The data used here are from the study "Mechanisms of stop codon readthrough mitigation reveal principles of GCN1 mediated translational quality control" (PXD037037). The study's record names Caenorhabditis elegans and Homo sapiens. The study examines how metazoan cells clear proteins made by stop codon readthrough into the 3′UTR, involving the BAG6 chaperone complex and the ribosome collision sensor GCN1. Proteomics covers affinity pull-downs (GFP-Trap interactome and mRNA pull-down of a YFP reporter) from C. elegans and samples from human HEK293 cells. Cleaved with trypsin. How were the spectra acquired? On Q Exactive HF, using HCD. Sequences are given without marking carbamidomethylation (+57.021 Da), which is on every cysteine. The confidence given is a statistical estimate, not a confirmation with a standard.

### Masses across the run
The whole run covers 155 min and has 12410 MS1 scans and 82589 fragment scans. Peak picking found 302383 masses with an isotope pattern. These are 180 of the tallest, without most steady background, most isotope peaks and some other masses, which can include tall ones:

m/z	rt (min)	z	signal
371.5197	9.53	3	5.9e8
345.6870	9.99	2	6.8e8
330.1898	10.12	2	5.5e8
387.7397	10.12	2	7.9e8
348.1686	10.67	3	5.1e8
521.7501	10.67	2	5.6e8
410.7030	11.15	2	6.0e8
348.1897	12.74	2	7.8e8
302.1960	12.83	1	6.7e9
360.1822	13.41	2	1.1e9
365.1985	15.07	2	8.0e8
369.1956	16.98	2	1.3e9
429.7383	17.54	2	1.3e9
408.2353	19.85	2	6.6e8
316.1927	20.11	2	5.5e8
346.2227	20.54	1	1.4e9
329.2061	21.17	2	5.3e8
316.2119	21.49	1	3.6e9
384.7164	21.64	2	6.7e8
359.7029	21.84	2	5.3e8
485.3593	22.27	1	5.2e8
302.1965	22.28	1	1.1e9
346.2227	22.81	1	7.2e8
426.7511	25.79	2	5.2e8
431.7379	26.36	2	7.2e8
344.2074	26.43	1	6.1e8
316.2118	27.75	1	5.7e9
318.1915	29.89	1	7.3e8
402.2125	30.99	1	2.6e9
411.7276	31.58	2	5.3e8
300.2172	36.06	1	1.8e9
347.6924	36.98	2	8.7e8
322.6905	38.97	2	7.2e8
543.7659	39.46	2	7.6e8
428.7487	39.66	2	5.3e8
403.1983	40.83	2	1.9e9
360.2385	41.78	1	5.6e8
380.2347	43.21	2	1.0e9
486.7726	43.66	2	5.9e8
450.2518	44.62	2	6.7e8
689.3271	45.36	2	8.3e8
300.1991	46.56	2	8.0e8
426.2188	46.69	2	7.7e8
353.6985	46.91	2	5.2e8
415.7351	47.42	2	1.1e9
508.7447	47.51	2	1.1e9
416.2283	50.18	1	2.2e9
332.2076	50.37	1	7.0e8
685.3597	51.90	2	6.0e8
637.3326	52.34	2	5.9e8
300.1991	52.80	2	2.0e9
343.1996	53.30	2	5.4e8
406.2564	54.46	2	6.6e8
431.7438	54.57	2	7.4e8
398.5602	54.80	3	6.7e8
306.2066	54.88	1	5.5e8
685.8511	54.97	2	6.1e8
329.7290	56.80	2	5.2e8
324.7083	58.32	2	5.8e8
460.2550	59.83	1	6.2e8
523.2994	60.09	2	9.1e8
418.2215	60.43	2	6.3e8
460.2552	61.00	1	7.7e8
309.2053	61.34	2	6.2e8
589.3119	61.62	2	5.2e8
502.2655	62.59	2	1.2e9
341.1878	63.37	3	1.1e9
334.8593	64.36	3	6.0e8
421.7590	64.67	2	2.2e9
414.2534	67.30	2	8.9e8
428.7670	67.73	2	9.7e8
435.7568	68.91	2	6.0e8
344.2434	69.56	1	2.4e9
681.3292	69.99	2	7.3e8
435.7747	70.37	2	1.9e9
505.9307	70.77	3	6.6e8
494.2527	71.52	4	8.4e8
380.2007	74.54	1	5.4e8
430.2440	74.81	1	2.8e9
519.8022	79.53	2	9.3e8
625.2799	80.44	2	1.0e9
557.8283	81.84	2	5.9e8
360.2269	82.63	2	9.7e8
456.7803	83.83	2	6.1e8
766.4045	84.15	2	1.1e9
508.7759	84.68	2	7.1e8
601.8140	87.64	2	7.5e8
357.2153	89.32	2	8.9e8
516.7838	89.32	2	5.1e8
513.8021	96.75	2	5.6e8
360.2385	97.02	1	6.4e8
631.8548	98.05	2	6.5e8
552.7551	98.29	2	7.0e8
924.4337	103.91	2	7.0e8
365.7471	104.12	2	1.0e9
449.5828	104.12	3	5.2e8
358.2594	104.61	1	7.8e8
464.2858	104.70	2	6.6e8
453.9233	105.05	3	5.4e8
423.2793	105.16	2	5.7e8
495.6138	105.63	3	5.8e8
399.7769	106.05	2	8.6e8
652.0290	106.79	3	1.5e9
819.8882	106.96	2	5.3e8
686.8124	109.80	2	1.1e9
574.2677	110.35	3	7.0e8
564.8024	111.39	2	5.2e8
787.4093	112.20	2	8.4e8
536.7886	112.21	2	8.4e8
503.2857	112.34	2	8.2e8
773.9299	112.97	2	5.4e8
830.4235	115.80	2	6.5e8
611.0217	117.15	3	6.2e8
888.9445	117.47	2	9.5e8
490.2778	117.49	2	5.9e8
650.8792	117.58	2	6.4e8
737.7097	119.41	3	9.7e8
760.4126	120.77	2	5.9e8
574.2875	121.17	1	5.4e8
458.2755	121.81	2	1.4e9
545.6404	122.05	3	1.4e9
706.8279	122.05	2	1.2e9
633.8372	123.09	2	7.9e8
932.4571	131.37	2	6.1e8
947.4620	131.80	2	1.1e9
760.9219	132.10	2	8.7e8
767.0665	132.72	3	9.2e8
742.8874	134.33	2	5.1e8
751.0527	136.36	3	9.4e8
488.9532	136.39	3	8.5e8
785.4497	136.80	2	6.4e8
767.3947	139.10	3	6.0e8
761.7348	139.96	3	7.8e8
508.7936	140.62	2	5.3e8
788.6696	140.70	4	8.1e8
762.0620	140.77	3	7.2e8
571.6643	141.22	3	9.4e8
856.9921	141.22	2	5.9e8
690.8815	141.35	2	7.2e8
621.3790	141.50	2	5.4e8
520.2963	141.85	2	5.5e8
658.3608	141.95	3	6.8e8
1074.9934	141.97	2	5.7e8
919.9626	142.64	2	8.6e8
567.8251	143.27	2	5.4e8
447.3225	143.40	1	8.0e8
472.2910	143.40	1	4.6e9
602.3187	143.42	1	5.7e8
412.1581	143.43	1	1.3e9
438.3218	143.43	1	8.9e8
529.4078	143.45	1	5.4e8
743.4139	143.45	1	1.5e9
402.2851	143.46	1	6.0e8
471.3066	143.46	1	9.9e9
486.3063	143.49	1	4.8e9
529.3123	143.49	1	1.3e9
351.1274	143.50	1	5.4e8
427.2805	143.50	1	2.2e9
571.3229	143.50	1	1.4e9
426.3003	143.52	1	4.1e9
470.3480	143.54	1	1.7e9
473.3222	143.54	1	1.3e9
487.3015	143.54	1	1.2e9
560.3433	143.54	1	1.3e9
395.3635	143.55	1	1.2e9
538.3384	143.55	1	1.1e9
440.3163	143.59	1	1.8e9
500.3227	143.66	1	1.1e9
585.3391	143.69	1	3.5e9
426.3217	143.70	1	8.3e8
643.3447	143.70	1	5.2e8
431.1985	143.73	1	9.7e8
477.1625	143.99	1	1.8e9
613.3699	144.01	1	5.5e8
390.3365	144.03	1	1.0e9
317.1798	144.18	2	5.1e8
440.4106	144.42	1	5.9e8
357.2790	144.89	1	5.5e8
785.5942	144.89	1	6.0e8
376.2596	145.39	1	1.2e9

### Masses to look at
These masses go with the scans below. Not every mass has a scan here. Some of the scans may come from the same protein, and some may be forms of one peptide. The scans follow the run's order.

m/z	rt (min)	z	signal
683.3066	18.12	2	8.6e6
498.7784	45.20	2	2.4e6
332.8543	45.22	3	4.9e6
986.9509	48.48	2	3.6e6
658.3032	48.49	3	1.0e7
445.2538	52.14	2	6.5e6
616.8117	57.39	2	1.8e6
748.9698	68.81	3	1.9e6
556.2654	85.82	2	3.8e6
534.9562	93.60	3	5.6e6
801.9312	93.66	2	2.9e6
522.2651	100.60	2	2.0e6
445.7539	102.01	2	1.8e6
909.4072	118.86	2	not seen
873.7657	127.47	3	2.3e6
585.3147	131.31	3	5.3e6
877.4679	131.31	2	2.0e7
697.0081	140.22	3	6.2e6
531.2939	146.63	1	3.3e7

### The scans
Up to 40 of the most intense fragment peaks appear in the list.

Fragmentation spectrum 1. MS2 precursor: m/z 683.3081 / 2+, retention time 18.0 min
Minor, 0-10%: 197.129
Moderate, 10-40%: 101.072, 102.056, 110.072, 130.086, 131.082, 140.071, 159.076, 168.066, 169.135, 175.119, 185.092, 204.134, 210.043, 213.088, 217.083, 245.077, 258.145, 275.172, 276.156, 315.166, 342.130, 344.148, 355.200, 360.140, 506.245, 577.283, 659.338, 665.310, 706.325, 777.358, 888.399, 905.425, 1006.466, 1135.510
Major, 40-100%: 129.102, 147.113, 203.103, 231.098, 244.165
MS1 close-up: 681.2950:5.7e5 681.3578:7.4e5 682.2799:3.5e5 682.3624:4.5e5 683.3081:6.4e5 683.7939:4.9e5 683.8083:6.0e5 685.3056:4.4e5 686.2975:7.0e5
Possible identities:
1. TEETQAEATEEK (prob. 0.99)
Source protein: Uncharacterized protein T28D9.1 (T28D9.1, Q10020)
Peaks accounted for: 101.072 -> Imm-Q | 102.056 -> Imm-E | 129.102 -> y1-H2O | 130.086 -> y1-NH3 | 147.113 -> y1 | 203.103 -> a2 | 213.088 -> b2-H2O | 231.098 -> b2 | 258.145 -> y2-H2O | 276.156 -> y2 | 342.130 -> b3-H2O | 360.140 -> b3 | 506.245 -> y4 | 577.283 -> y5 | 706.325 -> y6 | 777.358 -> y7 | 888.399 -> y8-NH3 | 905.425 -> y8 | 1006.466 -> y9 | 1135.510 -> y10

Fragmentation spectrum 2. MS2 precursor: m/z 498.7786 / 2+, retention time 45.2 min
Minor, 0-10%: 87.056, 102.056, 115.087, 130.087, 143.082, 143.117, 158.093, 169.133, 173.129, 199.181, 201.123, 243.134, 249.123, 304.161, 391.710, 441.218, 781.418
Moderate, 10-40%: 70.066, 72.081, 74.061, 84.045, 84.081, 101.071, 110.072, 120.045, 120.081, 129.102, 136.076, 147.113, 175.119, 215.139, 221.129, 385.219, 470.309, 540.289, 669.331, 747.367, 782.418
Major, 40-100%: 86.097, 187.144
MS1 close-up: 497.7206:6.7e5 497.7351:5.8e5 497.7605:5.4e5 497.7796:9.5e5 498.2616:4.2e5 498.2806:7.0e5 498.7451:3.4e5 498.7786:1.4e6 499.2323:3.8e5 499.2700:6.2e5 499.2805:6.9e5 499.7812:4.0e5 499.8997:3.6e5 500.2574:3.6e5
Possible identities:
1. TLLEVHER (prob. 0.99)
Source protein: Cullin-1 (cul-1, Q17389)
Peaks accounted for: 72.081 -> Imm-V | 74.061 -> a1 | 84.045 -> Imm-E-H2O | 86.097 -> Imm-L/I | 102.056 -> Imm-E | 110.072 -> Imm-H | 158.093 -> y1-NH3 | 175.119 -> y1 | 187.144 -> a2 | 215.139 -> b2 | 243.134 -> LE internal | 304.161 -> y2 | 391.710 -> y6^2+ | 441.218 -> y3 | 540.289 -> y4 | 669.331 -> y5 | 782.418 -> y6

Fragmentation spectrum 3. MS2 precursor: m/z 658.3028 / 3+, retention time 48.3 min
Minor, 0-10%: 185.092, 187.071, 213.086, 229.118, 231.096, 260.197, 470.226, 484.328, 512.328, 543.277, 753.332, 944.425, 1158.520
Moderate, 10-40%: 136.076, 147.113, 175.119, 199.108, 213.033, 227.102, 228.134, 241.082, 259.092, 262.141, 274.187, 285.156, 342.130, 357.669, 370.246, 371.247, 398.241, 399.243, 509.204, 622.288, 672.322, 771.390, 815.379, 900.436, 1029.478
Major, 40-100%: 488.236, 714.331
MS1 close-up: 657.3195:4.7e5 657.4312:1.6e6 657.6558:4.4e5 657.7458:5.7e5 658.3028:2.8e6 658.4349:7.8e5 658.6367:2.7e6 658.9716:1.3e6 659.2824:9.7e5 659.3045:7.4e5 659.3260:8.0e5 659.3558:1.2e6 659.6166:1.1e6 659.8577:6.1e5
Possible identities:
1. KVEDAEVEEETPEPEDK (prob. 0.99)
Source protein: Equilibrative nucleoside transporter 3 (ent-2, Q93871)
Peaks accounted for: 147.113 -> y1 | 187.071 -> DA internal | 199.108 -> TP internal | 213.086 -> ET-H2O internal | 227.102 -> PE internal | 229.118 -> VE internal | 231.096 -> ET internal | 241.082 -> EE-H2O internal | 259.092 -> EE internal | 262.141 -> y2 | 342.130 -> PED internal | 357.669 -> y6^2+ | 470.226 -> y4-H2O | 488.236 -> y4 | 543.277 -> b5 | 672.322 -> b6 | 714.331 -> y6 | 771.390 -> b7 | 815.379 -> y7 | 900.436 -> b8 | 944.425 -> y8 | 1029.478 -> b9 | 1158.520 -> b10

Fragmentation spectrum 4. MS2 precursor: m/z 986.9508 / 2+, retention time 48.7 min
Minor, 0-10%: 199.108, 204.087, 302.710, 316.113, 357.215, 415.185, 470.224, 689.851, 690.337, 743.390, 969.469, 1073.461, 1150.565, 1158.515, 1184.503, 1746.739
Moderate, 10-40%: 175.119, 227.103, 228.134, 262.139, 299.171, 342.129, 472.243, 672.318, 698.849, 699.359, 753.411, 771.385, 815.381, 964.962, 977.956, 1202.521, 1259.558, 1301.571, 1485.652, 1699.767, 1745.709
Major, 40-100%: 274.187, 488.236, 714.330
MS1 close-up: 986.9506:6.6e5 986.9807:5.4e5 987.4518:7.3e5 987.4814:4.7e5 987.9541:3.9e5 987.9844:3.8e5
The same neutral mass as scan 3, at another charge and at about the same time. Recurring here: scan 3's b6, b7, b10, y2, y4, y6 and y7.
Possible identities:
1. KVEDAEVEEETPEPEDK (prob. 0.99)
Source protein: Equilibrative nucleoside transporter 3 (ent-2, Q93871)
Peaks accounted for: 199.108 -> TP internal | 227.103 -> PE internal | 262.139 -> y2 | 316.113 -> EDA internal | 342.129 -> PED internal | 357.215 -> b3 | 470.224 -> y4-H2O | 472.243 -> b4 | 488.236 -> y4 | 672.318 -> b6 | 714.330 -> y6 | 743.390 -> a7 | 771.385 -> b7 | 815.381 -> y7 | 977.956 -> prec-H2O^2+ | 1073.461 -> y9 | 1158.515 -> b10 | 1184.503 -> y10-H2O | 1202.521 -> y10 | 1259.558 -> b11 | 1301.571 -> y11 | 1485.652 -> b13 | 1745.709 -> y15

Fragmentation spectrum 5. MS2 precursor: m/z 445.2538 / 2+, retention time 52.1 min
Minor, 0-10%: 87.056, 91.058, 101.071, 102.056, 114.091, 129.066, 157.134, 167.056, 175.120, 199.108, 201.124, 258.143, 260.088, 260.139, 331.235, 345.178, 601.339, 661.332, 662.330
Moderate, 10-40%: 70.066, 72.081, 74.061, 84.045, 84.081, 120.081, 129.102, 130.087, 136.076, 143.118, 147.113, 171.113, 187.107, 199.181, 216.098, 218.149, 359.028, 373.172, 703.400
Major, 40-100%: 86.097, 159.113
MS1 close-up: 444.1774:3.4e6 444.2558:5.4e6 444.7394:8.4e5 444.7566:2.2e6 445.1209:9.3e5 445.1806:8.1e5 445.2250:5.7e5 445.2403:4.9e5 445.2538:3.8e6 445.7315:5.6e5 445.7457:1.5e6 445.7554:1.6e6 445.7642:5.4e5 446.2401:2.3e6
Possible identities:
1. SVDSGILAK (prob. 0.90)
2. SVEKEVAK (prob. 0.05)
The evidence is split between these peptides.
Source protein: DNA polymerase alpha subunit B (div-1, Q21625)
Peaks accounted for under the best match: 72.081 -> Imm-V | 84.081 -> Imm-K-NH3 | 86.097 -> Imm-L/I | 129.102 -> y1-H2O | 130.087 -> y1-NH3 | 143.118 -> GI-CO internal | 147.113 -> y1 | 159.113 -> a2 | 171.113 -> GI internal | 187.107 -> b2 | 201.124 -> y2-NH3 | 218.149 -> y2 | 258.143 -> SGI internal | 260.088 -> DSG internal | 331.235 -> y3 | 373.172 -> DSGI internal | 703.400 -> y7

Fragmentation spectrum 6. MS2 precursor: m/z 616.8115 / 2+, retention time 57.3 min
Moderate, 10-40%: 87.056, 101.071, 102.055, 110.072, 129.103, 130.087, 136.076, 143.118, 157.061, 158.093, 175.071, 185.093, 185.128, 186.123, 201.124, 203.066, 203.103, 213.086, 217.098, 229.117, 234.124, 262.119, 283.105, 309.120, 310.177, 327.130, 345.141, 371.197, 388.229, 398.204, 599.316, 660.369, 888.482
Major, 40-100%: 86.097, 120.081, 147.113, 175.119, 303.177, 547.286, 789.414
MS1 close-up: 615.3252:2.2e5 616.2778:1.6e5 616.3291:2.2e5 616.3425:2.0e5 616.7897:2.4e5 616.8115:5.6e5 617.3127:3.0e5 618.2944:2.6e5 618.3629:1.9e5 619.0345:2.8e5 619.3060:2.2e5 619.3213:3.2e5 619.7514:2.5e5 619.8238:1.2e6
Possible identities:
1. ETNVEIGESVR (prob. 0.99)
Source protein: ribose-phosphate diphosphokinase (prps-1, Q6AHR3)
Peaks accounted for: 86.097 -> Imm-L/I | 87.056 -> Imm-N | 102.055 -> a1 | 158.093 -> y1-NH3 | 175.119 -> y1 | 203.103 -> a2 | 213.086 -> b2-H2O | 327.130 -> b3-H2O | 345.141 -> b3 | 547.286 -> y5 | 660.369 -> y6 | 789.414 -> y7 | 888.482 -> y8

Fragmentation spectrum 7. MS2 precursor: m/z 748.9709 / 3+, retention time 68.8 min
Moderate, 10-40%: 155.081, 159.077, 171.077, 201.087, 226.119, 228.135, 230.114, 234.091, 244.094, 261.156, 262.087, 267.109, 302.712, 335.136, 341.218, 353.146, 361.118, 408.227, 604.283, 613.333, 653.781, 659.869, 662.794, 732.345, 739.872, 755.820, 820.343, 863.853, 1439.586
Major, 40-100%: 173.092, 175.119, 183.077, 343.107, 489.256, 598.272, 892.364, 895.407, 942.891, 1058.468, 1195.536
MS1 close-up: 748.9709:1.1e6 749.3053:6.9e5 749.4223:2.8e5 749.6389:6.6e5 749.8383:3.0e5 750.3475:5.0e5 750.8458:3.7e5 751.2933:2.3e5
Possible identities:
1. EACTGSEADEHYYQDGWAR (prob. 0.99)
Source protein: IgGFc-binding protein-like (CELE_T01D3.6, G5EDT4)
Peaks accounted for: 159.077 -> TG internal | 173.092 -> a2 | 175.119 -> y1 | 183.077 -> b2-H2O | 201.087 -> b2 | 234.091 -> CT-CO internal | 244.094 -> QD internal | 262.087 -> CT internal | 267.109 -> EH internal | 343.107 -> b3-H2O | 361.118 -> b3 | 489.256 -> y4 | 598.272 -> y9^2+ | 604.283 -> y5 | 653.781 -> y10-H2O^2+ | 662.794 -> y10^2+ | 732.345 -> y6 | 755.820 -> y12^2+ | 820.343 -> y13^2+ | 863.853 -> y14^2+ | 892.364 -> y15^2+ | 895.407 -> y7 | 942.891 -> y16^2+ | 1058.468 -> y8 | 1195.536 -> y9 | 1439.586 -> y11

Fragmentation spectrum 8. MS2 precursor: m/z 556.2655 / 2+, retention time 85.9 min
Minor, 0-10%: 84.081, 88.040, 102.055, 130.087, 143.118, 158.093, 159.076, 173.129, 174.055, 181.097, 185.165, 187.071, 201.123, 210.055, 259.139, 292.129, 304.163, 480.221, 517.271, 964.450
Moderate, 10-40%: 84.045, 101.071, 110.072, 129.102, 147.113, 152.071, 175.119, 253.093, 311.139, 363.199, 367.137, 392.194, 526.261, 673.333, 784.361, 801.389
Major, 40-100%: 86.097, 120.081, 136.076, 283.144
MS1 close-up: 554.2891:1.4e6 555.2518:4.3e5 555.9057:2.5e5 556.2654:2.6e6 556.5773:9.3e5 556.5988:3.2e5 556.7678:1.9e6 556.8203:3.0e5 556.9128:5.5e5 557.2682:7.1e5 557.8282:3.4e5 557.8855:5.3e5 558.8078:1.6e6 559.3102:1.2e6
Possible identities:
1. FYQFYSTR (prob. 0.99)
Source protein: Equilibrative nucleoside transporter 3 (ent-2, Q93871)
Peaks accounted for: 84.045 -> Imm-Q-NH3 | 101.071 -> Imm-Q | 120.081 -> Imm-F | 136.076 -> Imm-Y | 158.093 -> y1-NH3 | 175.119 -> y1 | 259.139 -> y2-NH3 | 283.144 -> a2 | 292.129 -> YQ internal | 311.139 -> b2 | 363.199 -> y3 | 392.194 -> y6-H2O^2+ | 526.261 -> y4 | 673.333 -> y5 | 784.361 -> y6-NH3 | 801.389 -> y6 | 964.450 -> y7

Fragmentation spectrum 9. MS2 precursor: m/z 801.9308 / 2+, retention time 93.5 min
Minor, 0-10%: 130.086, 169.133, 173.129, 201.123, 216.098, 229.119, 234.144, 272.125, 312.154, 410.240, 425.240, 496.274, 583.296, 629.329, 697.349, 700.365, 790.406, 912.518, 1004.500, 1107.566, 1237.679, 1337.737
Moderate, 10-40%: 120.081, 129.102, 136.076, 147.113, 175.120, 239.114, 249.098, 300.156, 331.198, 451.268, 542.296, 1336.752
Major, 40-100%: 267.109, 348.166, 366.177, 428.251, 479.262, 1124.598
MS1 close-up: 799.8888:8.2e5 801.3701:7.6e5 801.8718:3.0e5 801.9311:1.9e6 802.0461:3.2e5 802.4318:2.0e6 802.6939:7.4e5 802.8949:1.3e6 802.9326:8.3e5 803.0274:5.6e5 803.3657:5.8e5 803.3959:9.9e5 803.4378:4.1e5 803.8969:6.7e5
Possible identities:
1. HEVIPDVLASNPPSK (prob. 0.99)
Source protein: Phosphatidylethanolamine-binding protein homolog F40A3.3 (F40A3.3, O16264)
Peaks accounted for: 129.102 -> y1-H2O | 130.086 -> y1-NH3 | 147.113 -> y1 | 201.123 -> EV-CO internal | 229.119 -> EV internal | 234.144 -> y2 | 239.114 -> a2 | 249.098 -> b2-H2O | 267.109 -> b2 | 312.154 -> PDV internal | 331.198 -> y3 | 348.166 -> b3-H2O | 366.177 -> b3 | 410.240 -> y4-H2O | 425.240 -> VIPD internal | 428.251 -> y4 | 451.268 -> a4 | 479.262 -> b4 | 496.274 -> PDVLA internal | 542.296 -> y5 | 629.329 -> y6 | 700.365 -> y7 | 790.406 -> b7 | 912.518 -> y9 | 1107.566 -> y11-NH3 | 1124.598 -> y11 | 1237.679 -> y12 | 1336.752 -> y13

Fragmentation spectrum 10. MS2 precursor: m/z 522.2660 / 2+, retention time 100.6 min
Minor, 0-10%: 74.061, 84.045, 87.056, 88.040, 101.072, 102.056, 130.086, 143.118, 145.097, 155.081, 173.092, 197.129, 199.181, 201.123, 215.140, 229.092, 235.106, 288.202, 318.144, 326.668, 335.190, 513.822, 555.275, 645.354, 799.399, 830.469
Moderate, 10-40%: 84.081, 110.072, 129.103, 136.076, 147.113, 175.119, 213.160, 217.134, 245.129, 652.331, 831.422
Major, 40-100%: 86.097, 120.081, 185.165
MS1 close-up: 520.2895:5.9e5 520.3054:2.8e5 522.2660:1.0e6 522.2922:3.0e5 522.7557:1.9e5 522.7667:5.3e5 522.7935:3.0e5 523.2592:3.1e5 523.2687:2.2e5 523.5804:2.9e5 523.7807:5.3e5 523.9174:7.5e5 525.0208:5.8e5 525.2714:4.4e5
Possible identities:
1. FPFPGYSTK (prob. 0.99)
Source protein: ABC transporter domain-containing protein (abt-4, Q9TXV8)
Peaks accounted for: 74.061 -> Imm-T | 84.081 -> Imm-K-NH3 | 120.081 -> Imm-F | 129.103 -> y1-H2O | 130.086 -> y1-NH3 | 136.076 -> Imm-Y | 147.113 -> y1 | 217.134 -> a2 | 245.129 -> b2 | 318.144 -> PGY internal | 326.668 -> y6^2+ | 335.190 -> y3 | 555.275 -> y5 | 652.331 -> y6 | 799.399 -> y7

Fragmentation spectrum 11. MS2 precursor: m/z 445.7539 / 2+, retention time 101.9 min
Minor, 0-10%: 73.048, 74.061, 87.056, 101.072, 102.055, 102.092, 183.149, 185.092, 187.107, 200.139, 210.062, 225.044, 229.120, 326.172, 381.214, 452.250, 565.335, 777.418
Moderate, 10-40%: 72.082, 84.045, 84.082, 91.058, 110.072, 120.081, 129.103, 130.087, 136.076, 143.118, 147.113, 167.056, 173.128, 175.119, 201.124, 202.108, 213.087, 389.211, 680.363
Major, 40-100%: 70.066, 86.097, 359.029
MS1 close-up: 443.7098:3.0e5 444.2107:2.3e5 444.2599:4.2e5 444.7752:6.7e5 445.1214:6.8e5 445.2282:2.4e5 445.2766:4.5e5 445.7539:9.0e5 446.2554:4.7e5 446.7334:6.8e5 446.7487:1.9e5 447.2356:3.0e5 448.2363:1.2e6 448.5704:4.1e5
Possible identities:
1. LPDIASFK (prob. 0.99)
Source protein: Cubilin homolog (cubn-1, Q20911)
Peaks accounted for: 70.066 -> Imm-P | 84.082 -> Imm-K-NH3 | 86.097 -> Imm-L/I | 120.081 -> Imm-F | 129.103 -> y1-H2O | 130.087 -> y1-NH3 | 147.113 -> y1 | 183.149 -> a2 | 185.092 -> PD-CO internal | 201.124 -> DI-CO internal | 213.087 -> PD internal | 229.120 -> DI internal | 326.172 -> b3 | 381.214 -> y3 | 389.211 -> y7^2+ | 452.250 -> y4 | 565.335 -> y5 | 680.363 -> y6 | 777.418 -> y7

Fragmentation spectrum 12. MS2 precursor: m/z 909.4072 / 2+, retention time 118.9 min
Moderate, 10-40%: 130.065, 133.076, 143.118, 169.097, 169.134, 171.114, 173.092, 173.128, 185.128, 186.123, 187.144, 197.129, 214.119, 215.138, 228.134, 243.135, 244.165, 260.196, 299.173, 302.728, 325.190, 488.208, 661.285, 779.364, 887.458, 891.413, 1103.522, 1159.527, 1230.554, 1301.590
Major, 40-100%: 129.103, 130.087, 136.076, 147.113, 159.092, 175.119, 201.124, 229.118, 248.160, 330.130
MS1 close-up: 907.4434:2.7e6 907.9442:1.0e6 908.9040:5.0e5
Possible identities: not identified

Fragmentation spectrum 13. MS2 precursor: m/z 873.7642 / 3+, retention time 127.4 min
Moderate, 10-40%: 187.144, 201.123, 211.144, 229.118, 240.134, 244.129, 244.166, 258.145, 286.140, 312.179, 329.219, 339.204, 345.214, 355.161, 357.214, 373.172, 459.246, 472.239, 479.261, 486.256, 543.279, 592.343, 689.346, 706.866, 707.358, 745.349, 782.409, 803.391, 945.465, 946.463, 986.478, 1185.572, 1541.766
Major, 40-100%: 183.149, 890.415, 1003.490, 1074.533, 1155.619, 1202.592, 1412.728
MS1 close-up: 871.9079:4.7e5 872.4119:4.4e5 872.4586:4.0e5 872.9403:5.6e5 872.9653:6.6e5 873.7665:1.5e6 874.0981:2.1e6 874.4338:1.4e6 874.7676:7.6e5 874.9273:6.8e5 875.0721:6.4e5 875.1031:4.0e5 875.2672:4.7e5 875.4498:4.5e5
Possible identities:
1. ISGVEVAM[+15.9949]TSSEPIQALSNTEFHR (prob. 0.99)
Source protein: DNA polymerase alpha subunit B (div-1, Q21625)
Peaks accounted for: 183.149 -> PI-CO internal | 201.123 -> b2 | 211.144 -> PI internal | 229.118 -> VE internal | 240.134 -> b3-H2O | 244.129 -> SGV internal | 258.145 -> b3 | 286.140 -> GVE internal | 312.179 -> y2 | 329.219 -> a4 | 339.204 -> b4-H2O | 357.214 -> b4 | 373.172 -> SGVE internal | 459.246 -> y3 | 486.256 -> b5 | 706.866 -> y12^2+ | 803.391 -> b8 | 890.415 -> y7 | 986.478 -> y8-NH3 | 1003.490 -> y8 | 1074.533 -> y9 | 1185.572 -> y10-NH3 | 1202.592 -> y10 | 1412.728 -> y12 | 1541.766 -> y13

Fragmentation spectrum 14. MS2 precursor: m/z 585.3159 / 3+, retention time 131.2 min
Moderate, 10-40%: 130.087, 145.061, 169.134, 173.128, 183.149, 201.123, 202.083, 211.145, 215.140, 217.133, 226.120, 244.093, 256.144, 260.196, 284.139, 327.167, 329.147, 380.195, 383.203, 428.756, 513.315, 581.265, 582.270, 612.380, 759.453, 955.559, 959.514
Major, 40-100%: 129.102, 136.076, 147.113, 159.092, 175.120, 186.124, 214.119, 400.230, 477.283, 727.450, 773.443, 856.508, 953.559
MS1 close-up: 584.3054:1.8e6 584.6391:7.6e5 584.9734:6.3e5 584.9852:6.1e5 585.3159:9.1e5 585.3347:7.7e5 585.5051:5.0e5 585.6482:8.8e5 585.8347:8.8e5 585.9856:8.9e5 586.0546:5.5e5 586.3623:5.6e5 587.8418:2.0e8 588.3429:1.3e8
Possible identities:
1. ESGVNSINPPFVLPQR (prob. 0.90)
Source protein: IgGFc-binding protein-like (CELE_T01D3.6, G5EDT4)
Peaks accounted for: 175.120 -> y1 | 383.203 -> y3-NH3 | 400.230 -> y3 | 428.756 -> y7^2+ | 477.283 -> y8^2+ | 513.315 -> y4 | 612.380 -> y5 | 759.453 -> y6 | 856.508 -> y7 | 953.559 -> y8

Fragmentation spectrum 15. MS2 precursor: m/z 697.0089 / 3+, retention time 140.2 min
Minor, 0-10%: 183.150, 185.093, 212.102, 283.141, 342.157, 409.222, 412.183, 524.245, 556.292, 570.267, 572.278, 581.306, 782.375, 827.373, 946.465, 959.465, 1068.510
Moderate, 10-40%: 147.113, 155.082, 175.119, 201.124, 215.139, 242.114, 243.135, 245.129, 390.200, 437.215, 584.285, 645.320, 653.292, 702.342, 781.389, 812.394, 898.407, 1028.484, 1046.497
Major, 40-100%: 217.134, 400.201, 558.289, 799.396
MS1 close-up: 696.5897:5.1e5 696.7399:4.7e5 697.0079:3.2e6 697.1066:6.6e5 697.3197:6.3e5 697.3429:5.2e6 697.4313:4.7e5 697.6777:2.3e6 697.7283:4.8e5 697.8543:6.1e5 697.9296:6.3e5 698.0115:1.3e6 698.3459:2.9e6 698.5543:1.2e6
Possible identities:
1. LEGHFLDFSPFPGSPANEK (prob. 0.99)
Source protein: DNA polymerase alpha subunit B (div-1, Q21625)
Peaks accounted for: 147.113 -> y1 | 155.082 -> PG internal | 185.093 -> SP internal | 215.139 -> a2 | 217.134 -> PF-CO internal | 242.114 -> PGS internal | 243.135 -> b2 | 245.129 -> PF internal | 283.141 -> PAN internal | 342.157 -> GHF internal | 390.200 -> y3 | 400.201 -> y8^2+ | 409.222 -> a4 | 412.183 -> PANE internal | 437.215 -> b4 | 524.245 -> PGSPAN internal | 556.292 -> a5 | 558.289 -> y5 | 572.278 -> b10^2+ | 584.285 -> b5 | 645.320 -> y6 | 702.342 -> y7 | 781.389 -> y8-H2O | 782.375 -> y8-NH3 | 799.396 -> y8 | 812.394 -> b7 | 946.465 -> y9 | 959.465 -> b8 | 1028.484 -> b9-H2O | 1046.497 -> b9

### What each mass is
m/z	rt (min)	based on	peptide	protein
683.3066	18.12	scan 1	TEETQAEATEEK	T28D9.1
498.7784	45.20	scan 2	TLLEVHER	cul-1
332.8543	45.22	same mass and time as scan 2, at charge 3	TLLEVHER	cul-1
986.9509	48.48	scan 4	KVEDAEVEEETPEPEDK	ent-2
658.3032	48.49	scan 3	KVEDAEVEEETPEPEDK	ent-2
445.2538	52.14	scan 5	SVDSGILAK	div-1
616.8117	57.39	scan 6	ETNVEIGESVR	prps-1
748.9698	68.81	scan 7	EACTGSEADEHYYQDGWAR	IgGFc-binding protein-like (G5EDT4)
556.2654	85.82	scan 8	FYQFYSTR	ent-2
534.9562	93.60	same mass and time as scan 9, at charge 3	HEVIPDVLASNPPSK	F40A3.3
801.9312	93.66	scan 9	HEVIPDVLASNPPSK	F40A3.3
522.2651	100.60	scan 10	FPFPGYSTK	abt-4
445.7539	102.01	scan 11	LPDIASFK	cubn-1
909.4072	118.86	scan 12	unlabelled	-
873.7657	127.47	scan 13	ISGVEVAM[+15.9949]TSSEPIQALSNTEFHR	div-1
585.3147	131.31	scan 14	ESGVNSINPPFVLPQR	IgGFc-binding protein-like (G5EDT4)
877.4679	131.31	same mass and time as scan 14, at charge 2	ESGVNSINPPFVLPQR	IgGFc-binding protein-like (G5EDT4)
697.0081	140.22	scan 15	LEGHFLDFSPFPGSPANEK	div-1
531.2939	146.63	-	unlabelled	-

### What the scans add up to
- Scans 3, 4 and 8: 2 peptides of Equilibrative nucleoside transporter 3 (ent-2, Q93871). These scans cover residues 15-31 and 243-250 of its 450 residues.
- Scans 5, 13 and 15: 3 peptides of DNA polymerase alpha subunit B (div-1, Q21625). These scans cover residues 60-68, 127-145 and 446-469 of its 581 residues.
- Scans 7 and 14: 2 peptides of IgGFc-binding protein-like (CELE_T01D3.6, G5EDT4). These scans cover residues 683-698 and 805-823 of its 927 residues.